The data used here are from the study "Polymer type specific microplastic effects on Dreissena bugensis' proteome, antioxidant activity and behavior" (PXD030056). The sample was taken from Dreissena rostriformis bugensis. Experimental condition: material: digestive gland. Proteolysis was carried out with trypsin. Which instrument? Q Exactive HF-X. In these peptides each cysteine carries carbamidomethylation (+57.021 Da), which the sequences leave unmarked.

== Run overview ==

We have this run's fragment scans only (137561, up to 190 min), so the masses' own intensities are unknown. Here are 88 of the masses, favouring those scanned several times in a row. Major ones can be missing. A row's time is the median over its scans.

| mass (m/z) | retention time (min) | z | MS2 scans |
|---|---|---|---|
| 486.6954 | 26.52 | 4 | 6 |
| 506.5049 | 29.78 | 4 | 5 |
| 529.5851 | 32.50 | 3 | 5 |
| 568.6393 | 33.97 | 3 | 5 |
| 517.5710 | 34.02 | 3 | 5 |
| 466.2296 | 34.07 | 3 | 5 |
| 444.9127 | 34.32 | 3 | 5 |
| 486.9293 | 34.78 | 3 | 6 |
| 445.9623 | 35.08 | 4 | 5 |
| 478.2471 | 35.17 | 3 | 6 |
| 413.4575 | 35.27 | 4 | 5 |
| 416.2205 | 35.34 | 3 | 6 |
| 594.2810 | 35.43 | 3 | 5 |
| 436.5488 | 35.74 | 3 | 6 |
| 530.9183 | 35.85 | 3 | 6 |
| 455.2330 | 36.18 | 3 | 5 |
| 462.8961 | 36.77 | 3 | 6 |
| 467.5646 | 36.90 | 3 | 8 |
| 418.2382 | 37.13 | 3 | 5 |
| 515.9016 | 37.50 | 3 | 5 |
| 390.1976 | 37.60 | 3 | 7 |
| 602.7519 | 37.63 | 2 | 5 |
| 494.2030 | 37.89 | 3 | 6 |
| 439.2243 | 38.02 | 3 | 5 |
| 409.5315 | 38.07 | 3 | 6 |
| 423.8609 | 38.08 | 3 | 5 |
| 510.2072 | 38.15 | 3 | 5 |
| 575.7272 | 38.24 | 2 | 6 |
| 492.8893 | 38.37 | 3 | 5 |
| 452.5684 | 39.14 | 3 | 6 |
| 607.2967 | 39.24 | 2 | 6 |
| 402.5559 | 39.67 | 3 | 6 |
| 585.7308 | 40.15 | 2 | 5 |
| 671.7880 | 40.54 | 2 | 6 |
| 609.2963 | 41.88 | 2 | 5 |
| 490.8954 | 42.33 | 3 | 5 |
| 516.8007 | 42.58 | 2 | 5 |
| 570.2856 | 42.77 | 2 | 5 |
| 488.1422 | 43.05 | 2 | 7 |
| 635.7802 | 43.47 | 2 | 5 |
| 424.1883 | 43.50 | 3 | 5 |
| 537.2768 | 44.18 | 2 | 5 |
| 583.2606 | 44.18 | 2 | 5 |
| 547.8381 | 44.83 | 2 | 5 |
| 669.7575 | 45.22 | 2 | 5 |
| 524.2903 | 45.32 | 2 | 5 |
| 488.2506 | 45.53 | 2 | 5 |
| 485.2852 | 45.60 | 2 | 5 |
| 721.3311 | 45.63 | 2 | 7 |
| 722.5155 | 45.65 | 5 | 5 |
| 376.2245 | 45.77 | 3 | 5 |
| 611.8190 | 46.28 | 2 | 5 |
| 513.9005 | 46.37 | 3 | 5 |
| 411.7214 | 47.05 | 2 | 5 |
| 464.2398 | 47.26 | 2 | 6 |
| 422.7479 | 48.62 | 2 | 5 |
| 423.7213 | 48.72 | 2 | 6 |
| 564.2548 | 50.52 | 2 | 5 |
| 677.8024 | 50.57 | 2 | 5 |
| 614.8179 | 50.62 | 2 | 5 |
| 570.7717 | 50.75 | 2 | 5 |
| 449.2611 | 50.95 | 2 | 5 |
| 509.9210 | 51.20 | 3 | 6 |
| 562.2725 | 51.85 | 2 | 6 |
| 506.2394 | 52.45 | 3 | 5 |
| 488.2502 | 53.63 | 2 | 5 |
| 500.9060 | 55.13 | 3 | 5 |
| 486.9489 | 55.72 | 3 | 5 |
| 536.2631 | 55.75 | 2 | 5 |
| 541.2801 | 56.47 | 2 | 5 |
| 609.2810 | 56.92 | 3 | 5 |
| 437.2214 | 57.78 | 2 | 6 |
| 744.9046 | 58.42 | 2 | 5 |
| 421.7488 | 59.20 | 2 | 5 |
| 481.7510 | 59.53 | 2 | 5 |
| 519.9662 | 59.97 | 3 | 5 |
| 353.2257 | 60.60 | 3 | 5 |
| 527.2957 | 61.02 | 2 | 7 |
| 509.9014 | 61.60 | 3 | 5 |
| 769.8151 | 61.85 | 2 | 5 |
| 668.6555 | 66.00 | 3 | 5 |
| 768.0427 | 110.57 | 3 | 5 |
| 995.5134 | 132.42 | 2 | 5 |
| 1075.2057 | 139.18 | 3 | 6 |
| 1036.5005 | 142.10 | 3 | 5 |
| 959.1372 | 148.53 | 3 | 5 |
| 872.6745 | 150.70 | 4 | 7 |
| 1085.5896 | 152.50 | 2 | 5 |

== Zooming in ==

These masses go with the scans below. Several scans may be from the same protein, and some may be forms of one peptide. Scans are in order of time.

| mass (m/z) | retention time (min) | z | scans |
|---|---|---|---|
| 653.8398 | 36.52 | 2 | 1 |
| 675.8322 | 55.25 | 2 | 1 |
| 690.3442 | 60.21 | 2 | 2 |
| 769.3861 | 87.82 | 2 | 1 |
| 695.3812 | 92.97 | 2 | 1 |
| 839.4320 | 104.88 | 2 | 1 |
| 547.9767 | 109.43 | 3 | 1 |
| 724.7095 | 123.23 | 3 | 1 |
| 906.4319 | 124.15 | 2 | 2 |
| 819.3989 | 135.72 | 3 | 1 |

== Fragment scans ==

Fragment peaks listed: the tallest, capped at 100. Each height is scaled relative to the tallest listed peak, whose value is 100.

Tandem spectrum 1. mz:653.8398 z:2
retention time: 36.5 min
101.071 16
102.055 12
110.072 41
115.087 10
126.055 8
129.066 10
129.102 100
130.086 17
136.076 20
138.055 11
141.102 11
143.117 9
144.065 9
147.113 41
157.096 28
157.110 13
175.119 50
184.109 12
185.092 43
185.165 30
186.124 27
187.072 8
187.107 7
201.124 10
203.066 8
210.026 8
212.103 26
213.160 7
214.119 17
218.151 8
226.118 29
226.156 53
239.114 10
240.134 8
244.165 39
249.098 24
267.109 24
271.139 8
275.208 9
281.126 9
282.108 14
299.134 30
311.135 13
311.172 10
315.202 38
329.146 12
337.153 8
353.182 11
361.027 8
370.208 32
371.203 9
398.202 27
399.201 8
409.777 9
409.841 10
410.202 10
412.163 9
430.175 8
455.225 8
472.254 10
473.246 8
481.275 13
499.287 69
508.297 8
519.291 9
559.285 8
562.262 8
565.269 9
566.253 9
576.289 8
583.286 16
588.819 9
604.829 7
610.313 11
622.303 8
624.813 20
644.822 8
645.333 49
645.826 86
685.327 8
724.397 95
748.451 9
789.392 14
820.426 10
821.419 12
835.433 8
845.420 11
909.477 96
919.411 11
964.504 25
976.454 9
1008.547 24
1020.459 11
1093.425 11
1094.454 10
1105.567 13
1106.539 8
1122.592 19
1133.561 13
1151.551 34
Peak assignments: 147.113 y1, 218.151 y2, 315.202 y3, 499.287 y5, 724.397 y7, 909.477 y9, 1008.547 y10, 1122.592 y11, 185.092 b2, 299.134 b3, 398.202 b4, 455.225 b5, 583.286 b6, 129.102 y1-H2O, 130.086 y1-NH3, 201.124 y2-NH3, 481.275 y5-H2O, 610.313 y6-NH3, 835.433 y8-NH3, 1105.567 y11-NH3, 281.126 b3-H2O, 282.108 b3-NH3, 565.269 b6-H2O, 566.253 b6-NH3, 157.096 a2, 271.139 a3, 370.208 a4, 645.333 precursor-NH3++, 311.172 internal-PNV, 353.182 internal-PSPA, 399.201 internal-NVGQ, 410.202 internal-PQPS, 101.071 imm(Q)
Peptide: SPNVGQPQPSPAK
Certainty: confident, 99%
Source protein: C2 domain-containing protein (DPMN_030489, A0A9D4M0X9, Dreissena polymorpha)

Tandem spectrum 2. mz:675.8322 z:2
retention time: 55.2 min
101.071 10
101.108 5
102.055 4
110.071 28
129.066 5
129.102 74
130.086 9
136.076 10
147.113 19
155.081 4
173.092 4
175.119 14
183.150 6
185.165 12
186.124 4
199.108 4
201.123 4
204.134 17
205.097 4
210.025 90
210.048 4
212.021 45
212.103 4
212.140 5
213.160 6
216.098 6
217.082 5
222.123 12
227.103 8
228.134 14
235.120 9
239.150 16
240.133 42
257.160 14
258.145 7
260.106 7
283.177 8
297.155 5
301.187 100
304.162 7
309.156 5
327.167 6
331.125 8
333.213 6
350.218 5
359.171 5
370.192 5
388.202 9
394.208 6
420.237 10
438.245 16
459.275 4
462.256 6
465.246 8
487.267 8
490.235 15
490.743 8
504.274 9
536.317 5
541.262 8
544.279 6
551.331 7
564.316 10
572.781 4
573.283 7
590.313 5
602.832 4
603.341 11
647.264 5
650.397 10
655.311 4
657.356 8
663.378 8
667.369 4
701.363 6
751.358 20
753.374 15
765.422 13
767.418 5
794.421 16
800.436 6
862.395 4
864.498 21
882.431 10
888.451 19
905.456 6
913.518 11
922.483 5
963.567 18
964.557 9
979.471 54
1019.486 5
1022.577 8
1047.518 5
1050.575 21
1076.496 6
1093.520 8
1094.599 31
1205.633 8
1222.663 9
Peak assignments: 147.113 y1, 333.213 y3, 462.256 y4, 590.313 y5, 753.374 y6, 979.471 y8, 490.235 y8++, 1093.520 y9, 258.145 b3, 129.102 y1-H2O, 130.086 y1-NH3, 573.283 y5-NH3, 1076.496 y9-NH3, 240.133 b3-H2O, 101.071 imm(Q), 101.108 imm(K), 102.055 imm(E), 136.076 imm(Y)
Peptide: GSLNPEYQESVK
Certainty: confident, 99%
Source protein: C2 domain-containing protein (DPMN_030489, A0A9D4M0X9, Dreissena polymorpha)
Apparently also in the isolation window: KQMVVDVLHPGK (2+), giving 204.134 y2, 257.160 b2, 301.187 y3, 388.202 b3, 438.245 y4, 487.267 b4, 551.331 y5, 650.397 y6, 701.363 b6, 765.422 y7, 800.436 b7, 864.498 y8, 913.518 b8, 963.567 y9, 1050.575 b9, 1094.599 y10, 1222.663 y11

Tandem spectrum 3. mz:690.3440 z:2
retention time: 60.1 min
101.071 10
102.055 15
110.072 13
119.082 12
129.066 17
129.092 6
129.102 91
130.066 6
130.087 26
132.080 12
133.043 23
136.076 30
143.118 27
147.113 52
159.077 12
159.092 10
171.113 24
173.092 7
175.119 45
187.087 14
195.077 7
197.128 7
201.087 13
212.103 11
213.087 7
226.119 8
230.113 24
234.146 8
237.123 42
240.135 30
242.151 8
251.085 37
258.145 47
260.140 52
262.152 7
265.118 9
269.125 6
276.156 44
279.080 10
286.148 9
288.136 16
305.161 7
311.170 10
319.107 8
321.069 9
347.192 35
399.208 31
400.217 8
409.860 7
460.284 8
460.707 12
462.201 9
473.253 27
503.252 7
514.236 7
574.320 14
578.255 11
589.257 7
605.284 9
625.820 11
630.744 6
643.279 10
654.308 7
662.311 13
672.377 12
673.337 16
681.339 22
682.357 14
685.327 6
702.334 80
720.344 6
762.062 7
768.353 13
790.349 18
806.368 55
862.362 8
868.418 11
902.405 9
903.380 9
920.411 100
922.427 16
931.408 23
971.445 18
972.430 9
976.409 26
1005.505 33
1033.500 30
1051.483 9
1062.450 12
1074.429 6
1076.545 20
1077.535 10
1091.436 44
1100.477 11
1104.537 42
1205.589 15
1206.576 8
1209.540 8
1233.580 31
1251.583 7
Peak assignments: 147.113 y1, 276.156 y2, 347.192 y3, 460.284 y4, 1051.483 y10, 1251.583 y12, 920.411 b9, 460.707 b9++, 1033.500 b10, 1104.537 b11, 1233.580 b12, 129.102 y1-H2O, 130.087 y1-NH3, 258.145 y2-H2O, 902.405 b9-H2O, 903.380 b9-NH3, 1005.505 a10, 1076.545 a11, 1205.589 a12, 681.339 precursor-H2O++, 102.055 imm(E), 133.043 imm(C(cam))
Peptide: KISCGGTESIAEK
Certainty: probable, 85%
Source protein: Uncharacterized protein (DPMN_133806, A0A9D4G0U6, Dreissena polymorpha)
Apparently also in the isolation window: TGCMYNGQMYR (2+), giving 159.077 b2, 175.119 y1, 319.107 b3, 654.308 y5, 931.408 y7, 1062.450 y8

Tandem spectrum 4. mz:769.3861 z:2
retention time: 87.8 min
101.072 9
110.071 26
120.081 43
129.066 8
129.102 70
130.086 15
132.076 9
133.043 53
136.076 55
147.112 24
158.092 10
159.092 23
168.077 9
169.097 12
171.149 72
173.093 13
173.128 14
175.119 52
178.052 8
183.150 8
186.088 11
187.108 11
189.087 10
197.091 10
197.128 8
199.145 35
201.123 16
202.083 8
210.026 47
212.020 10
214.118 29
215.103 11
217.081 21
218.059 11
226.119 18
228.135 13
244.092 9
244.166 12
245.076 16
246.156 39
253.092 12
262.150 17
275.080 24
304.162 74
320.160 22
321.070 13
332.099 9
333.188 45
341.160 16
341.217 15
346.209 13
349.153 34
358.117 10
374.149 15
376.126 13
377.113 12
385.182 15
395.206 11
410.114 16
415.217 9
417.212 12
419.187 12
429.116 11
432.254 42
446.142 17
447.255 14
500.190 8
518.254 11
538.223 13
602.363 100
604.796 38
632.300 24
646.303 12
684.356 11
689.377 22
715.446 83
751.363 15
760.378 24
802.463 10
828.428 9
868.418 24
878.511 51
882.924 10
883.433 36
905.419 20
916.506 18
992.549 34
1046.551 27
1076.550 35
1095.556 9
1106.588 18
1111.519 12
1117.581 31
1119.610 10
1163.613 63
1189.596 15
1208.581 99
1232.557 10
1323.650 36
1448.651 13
Peak assignments: 147.112 y1, 346.209 y4, 447.255 y5, 689.377 y7, 802.463 y8, 916.506 y9, 1076.550 y10, 186.088 b2, 349.153 b3, 129.102 y1-H2O, 130.086 y1-NH3, 201.123 y2-NH3, 168.077 b2-H2O, 101.072 a1, 158.092 a2, 760.378 precursor-H2O++, 133.043 imm(C(cam)), 136.076 imm(Y)
Peptide: QGYICNIELTAGAK
Certainty: probable, 90%
Source protein: C-type lectin domain-containing protein (DPMN_015801, A0A9D4NBP5, Dreissena polymorpha)

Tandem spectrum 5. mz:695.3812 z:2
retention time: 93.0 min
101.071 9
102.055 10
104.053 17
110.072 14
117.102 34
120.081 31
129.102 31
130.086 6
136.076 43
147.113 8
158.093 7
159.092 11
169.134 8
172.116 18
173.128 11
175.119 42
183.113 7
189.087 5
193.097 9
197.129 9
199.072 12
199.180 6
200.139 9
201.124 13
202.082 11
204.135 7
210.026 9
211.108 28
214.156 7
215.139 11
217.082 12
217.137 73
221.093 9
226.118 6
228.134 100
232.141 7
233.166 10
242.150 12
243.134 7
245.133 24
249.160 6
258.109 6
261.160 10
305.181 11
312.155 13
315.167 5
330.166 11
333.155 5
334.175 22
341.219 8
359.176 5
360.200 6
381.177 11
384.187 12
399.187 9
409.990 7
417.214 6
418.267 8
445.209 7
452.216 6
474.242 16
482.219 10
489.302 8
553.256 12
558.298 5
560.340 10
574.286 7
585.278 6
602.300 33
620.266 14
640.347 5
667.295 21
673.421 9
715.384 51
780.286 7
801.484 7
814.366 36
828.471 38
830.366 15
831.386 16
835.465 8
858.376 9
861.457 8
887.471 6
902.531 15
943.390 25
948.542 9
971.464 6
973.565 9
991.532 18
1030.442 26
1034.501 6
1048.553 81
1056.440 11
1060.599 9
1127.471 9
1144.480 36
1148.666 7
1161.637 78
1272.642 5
Peak assignments: 147.113 y1, 204.135 y2, 305.181 y3, 418.267 y4, 489.302 y5, 560.340 y6, 673.421 y7, 801.484 y8, 902.531 y9, 973.565 y10, 1060.599 y11, 217.082 b2, 330.166 b3, 129.102 y1-H2O, 130.086 y1-NH3, 199.072 b2-H2O, 312.155 b3-H2O, 399.187 b4-H2O, 102.055 a1, 189.087 a2, 101.071 imm(Q)
Peptide: ESLSATQLAALTGK
Certainty: probable, 90%
Source protein: C2 domain-containing protein (DPMN_030489, A0A9D4M0X9, Dreissena polymorpha)
Apparently also in the isolation window: MLNSEFNAFCR (2+), giving 175.119 y1, 245.133 b2, 359.176 b3, 482.219 y3, 553.256 y4, 667.295 y5, 814.366 y6, 1030.442 y8, 1144.480 y9

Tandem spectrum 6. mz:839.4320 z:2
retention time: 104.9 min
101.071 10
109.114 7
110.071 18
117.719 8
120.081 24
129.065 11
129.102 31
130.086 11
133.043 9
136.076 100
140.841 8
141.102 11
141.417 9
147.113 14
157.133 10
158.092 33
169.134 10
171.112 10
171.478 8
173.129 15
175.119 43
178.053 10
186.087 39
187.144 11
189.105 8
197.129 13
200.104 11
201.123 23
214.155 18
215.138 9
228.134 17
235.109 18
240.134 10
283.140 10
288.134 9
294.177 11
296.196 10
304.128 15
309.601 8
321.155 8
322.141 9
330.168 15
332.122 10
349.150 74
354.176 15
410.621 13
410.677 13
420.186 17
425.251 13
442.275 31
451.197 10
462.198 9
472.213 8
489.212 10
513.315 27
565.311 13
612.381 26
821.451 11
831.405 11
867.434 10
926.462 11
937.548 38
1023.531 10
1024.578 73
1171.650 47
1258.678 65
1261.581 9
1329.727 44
Peak assignments: 175.119 y1, 442.275 y4, 513.315 y5, 612.381 y6, 937.548 y9, 1024.578 y10, 1171.650 y11, 1258.678 y12, 1329.727 y13, 186.087 b2, 349.150 b3, 420.186 b4, 425.251 y4-NH3, 821.451 y8-NH3, 332.122 b3-NH3, 489.212 b5-H2O, 158.092 a2, 321.155 a3, 169.134 internal-VP-CO, 171.112 internal-VA, 197.129 internal-VP, 235.109 internal-AY, 304.128 internal-YAS-H2O, 322.141 internal-YAS, 120.081 imm(F), 136.076 imm(Y)
Peptide: NAYASFSVPEVAPVAR
Certainty: confident, 99%
Source protein: Threonine synthase-like 2 (DPMN_168136, A0A9D4F244, Dreissena polymorpha)

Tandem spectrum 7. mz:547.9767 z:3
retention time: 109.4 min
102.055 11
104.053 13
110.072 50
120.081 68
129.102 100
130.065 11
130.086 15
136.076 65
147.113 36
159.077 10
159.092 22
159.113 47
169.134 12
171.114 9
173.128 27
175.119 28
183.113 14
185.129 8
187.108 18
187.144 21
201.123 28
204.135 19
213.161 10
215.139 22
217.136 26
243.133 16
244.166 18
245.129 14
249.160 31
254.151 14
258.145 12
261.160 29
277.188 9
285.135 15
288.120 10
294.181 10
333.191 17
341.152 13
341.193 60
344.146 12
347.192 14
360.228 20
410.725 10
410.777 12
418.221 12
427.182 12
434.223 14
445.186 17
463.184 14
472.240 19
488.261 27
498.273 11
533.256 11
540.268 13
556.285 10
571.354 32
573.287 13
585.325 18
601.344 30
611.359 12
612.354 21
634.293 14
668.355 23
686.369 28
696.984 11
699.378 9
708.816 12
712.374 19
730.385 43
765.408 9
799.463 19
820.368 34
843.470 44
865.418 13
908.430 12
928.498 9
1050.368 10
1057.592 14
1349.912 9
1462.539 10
Peak assignments: 147.113 y1, 204.135 y2, 341.193 y3, 488.261 y4, 601.344 y5, 730.385 y6, 843.470 y7, 1057.592 y9, 585.325 b5, 686.369 b6, 799.463 b7, 129.102 y1-H2O, 130.086 y1-NH3, 187.108 y2-NH3, 712.374 y6-H2O, 668.355 b6-H2O, 344.146 internal-D[Methyl]DV, 472.240 internal-KD[Methyl]DV, 102.055 imm(E), 110.072 imm(H), 120.081 imm(F)
Peptide: LKD[Methyl]DVTILELFHGK
Certainty: possible, 40%
Not ruled out: LKDD[Methyl]VTILELFHGK (possible, 40%); LK[Methyl]DDVTILELFHGK (unlikely, 10%)
The site of the modification is ambiguous.
Source protein: Threonine synthase-like 2 (DPMN_168136, A0A9D4F244, Dreissena polymorpha)

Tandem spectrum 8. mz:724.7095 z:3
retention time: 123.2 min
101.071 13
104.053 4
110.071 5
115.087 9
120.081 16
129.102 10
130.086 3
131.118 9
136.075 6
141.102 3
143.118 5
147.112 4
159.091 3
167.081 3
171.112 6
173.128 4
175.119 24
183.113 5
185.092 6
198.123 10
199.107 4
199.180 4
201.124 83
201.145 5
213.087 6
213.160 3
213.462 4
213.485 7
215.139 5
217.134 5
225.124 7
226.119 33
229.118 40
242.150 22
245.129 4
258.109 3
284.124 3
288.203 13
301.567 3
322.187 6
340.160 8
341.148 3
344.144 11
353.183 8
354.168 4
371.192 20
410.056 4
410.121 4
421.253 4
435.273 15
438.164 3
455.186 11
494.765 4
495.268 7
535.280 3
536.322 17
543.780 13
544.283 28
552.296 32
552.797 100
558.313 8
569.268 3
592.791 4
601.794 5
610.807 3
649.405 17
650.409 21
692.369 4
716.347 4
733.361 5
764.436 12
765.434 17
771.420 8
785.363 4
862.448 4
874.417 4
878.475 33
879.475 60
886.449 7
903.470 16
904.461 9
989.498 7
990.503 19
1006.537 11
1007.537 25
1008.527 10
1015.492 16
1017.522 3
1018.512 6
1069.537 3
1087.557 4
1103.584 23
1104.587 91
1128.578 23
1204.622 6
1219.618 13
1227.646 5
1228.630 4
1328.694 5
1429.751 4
Peak assignments: 175.119 y1, 322.187 y2, 421.253 y3, 558.313 y4, 771.420 y6, 886.449 y7, 1015.492 y8, 1128.578 y9, 1227.646 y10, 1328.694 y11, 1429.751 y12, 242.150 b2, 371.192 b3, 225.124 b2-NH3, 353.183 b3-H2O, 354.168 b3-NH3, 990.503 b17-H2O++, 101.071 imm(Q), 104.053 imm(M), 110.071 imm(H), 120.081 imm(F)
Peptide: IQELQMTTVLEDNVHVFR
Certainty: confident, 99%
Source protein: a variant or close relative of Threonine synthase-like 2 (DPMN_168136, A0A9D4F244, Dreissena polymorpha)

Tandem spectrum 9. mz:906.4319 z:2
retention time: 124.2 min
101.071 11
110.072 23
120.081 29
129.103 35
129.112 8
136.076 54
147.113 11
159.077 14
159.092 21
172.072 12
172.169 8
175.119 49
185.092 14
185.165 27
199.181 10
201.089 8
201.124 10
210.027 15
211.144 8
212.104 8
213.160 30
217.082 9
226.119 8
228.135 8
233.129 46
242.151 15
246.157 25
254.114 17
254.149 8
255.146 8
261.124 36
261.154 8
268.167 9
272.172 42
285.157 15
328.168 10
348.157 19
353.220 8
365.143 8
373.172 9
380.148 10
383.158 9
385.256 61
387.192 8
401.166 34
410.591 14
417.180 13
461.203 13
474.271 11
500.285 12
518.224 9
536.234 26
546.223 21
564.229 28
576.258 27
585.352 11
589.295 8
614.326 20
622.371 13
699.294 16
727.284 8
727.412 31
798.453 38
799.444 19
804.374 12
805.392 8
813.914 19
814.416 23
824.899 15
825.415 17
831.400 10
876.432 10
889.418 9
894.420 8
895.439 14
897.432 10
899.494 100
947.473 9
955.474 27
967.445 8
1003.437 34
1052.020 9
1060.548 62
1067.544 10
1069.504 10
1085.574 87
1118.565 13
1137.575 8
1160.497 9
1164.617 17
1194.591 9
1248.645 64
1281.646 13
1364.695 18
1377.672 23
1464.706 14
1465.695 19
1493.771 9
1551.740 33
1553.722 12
Peak assignments: 175.119 y1, 272.172 y2, 385.256 y3, 500.285 y4, 614.326 y5, 727.412 y6, 798.453 y7, 899.494 y8, 1085.574 y9, 1248.645 y10, 1377.672 y11, 1464.706 y12, 1551.740 y13, 824.899 y14++, 261.124 b2, 348.157 b3, 564.229 b5, 727.284 b6, 255.146 y2-NH3, 1067.544 y9-H2O, 417.180 b4-H2O, 546.223 b5-H2O, 233.129 a2, 536.234 a5, 699.294 a6, 897.432 precursor-H2O++, 185.092 internal-PS, 211.144 internal-IP, 217.082 internal-SE, 228.135 internal-LN, 380.148 internal-SEY, 401.166 internal-PSSE, 129.112 imm(R), 136.076 imm(Y), 159.092 imm(W)
Peptide: YPSSEYWTALNDIPR
Certainty: confident, 99%
Source protein: C-type lectin domain-containing protein (DPMN_015801, A0A9D4NBP5, Dreissena polymorpha)

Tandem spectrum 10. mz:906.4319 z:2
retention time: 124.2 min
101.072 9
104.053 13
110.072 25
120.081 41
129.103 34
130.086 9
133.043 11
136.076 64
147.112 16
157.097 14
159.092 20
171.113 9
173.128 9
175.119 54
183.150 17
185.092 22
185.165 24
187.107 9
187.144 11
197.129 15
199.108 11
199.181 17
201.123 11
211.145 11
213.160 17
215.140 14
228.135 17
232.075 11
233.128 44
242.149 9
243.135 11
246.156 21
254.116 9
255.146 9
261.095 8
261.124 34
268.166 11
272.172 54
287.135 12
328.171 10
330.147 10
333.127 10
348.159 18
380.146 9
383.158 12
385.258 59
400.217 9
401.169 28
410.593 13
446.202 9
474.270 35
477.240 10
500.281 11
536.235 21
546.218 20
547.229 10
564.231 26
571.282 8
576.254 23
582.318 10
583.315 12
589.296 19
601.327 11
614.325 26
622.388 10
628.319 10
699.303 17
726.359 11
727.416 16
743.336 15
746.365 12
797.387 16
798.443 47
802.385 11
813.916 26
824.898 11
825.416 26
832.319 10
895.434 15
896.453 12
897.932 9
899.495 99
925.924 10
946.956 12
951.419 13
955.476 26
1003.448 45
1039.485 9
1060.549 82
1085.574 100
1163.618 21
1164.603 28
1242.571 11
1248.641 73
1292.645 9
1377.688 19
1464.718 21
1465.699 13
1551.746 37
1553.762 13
Same precursor as scan 9 and at about the same time. The peaks in common include that scan's y7, y8, y9, y10, y11, y12, y13 and y14++.
Peak assignments: 175.119 y1, 272.172 y2, 385.258 y3, 500.281 y4, 614.325 y5, 727.416 y6, 798.443 y7, 899.495 y8, 1085.574 y9, 1248.641 y10, 1377.688 y11, 1464.718 y12, 1551.746 y13, 824.898 y14++, 261.124 b2, 348.159 b3, 564.231 b5, 255.146 y2-NH3, 330.147 b3-H2O, 546.218 b5-H2O, 233.128 a2, 536.235 a5, 897.932 precursor-NH3++, 157.097 internal-PS-CO, 183.150 internal-IP-CO, 185.092 internal-PS, 211.145 internal-IP, 228.135 internal-LN, 380.146 internal-SEY, 400.217 internal-TALN, 401.169 internal-PSSE, 136.076 imm(Y), 159.092 imm(W)
Peptide: YPSSEYWTALNDIPR
Certainty: confident, 99%
Source protein: C-type lectin domain-containing protein (DPMN_015801, A0A9D4NBP5, Dreissena polymorpha)

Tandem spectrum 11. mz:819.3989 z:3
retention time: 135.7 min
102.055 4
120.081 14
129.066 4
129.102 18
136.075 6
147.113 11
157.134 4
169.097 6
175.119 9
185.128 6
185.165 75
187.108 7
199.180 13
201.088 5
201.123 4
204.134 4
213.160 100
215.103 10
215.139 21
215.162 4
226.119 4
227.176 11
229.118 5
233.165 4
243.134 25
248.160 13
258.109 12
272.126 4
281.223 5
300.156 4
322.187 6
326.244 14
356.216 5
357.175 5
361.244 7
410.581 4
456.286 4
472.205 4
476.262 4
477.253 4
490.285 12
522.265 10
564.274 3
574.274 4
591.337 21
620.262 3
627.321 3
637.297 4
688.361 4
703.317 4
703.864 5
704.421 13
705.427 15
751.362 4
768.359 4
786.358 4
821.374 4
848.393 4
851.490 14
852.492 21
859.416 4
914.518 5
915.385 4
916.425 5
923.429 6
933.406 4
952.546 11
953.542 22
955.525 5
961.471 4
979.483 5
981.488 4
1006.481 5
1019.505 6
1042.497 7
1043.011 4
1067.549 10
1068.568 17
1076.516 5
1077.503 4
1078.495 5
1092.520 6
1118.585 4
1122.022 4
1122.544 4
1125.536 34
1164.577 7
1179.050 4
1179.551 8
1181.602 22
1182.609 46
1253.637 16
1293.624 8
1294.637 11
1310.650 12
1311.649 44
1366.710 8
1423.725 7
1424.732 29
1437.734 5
Peak assignments: 175.119 y1, 322.187 y2, 226.119 y3++, 522.265 y4, 637.297 y5, 915.385 y7, 1125.536 y9, 1253.637 y10, 627.321 y10++, 1366.710 y11, 1437.734 y12, 1042.497 y18++, 1179.050 y21++, 215.103 b2, 272.126 b3, 620.262 y5-NH3, 187.108 a2, 102.055 imm(E), 120.081 imm(F), 1179.551 y21++ 13C
Peptide: VDGTSDDTDLAIKPLFMDAEFR
Certainty: probable, 90%
Source protein: Threonine synthase-like 2 (DPMN_168136, A0A9D4F244, Dreissena polymorpha)
Apparently also in the isolation window: VLLENDTFLTELTK (2+), giving 147.113 y1, 213.160 b2, 248.160 y2, 326.244 b3, 361.244 y3, 490.285 y4, 591.337 y5, 704.421 y6, 851.490 y7, 1181.602 y10, 1310.650 y11, 1423.725 y12

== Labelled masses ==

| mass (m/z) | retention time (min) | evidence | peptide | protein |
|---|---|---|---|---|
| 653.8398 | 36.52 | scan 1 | SPNVGQPQPSPAK | C2 domain-containing protein (A0A9D4M0X9) |
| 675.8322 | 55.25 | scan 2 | GSLNPEYQESVK | C2 domain-containing protein (A0A9D4M0X9) |
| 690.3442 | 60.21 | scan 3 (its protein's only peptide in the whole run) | KISCGGTESIAEK | Uncharacterized protein (A0A9D4G0U6) (rests on one peptide) |
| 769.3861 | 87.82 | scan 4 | QGYICNIELTAGAK | C-type lectin domain-containing protein (A0A9D4NBP5) |
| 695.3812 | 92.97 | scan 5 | ESLSATQLAALTGK | C2 domain-containing protein (A0A9D4M0X9) |
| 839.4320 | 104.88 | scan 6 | NAYASFSVPEVAPVAR | Threonine synthase-like 2 (A0A9D4F244) |
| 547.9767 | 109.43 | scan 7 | LKD[Methyl]DVTILELFHGK (site uncertain) | Threonine synthase-like 2 (A0A9D4F244) |
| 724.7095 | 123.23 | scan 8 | IQELQMTTVLEDNVHVFR | a variant or close relative of Threonine synthase-like 2 (A0A9D4F244) |
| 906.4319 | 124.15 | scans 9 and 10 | YPSSEYWTALNDIPR | C-type lectin domain-containing protein (A0A9D4NBP5) |
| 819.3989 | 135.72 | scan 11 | VDGTSDDTDLAIKPLFMDAEFR | Threonine synthase-like 2 (A0A9D4F244) |

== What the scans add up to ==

- Scans 1, 2 and 5: 3 peptides of C2 domain-containing protein (DPMN_030489, A0A9D4M0X9, Dreissena polymorpha). These scans cover residues 176-188, 425-436 and 581-594 of its 665 residues.
- Scans 4, 9 and 10: 2 peptides of C-type lectin domain-containing protein (DPMN_015801, A0A9D4NBP5, Dreissena polymorpha). These scans cover residues 83-97 and 154-167 of its 623 residues.
- Scans 6, 7, 8 and 11: 4 peptides of Threonine synthase-like 2 (DPMN_168136, A0A9D4F244, Dreissena polymorpha) or of its close relatives.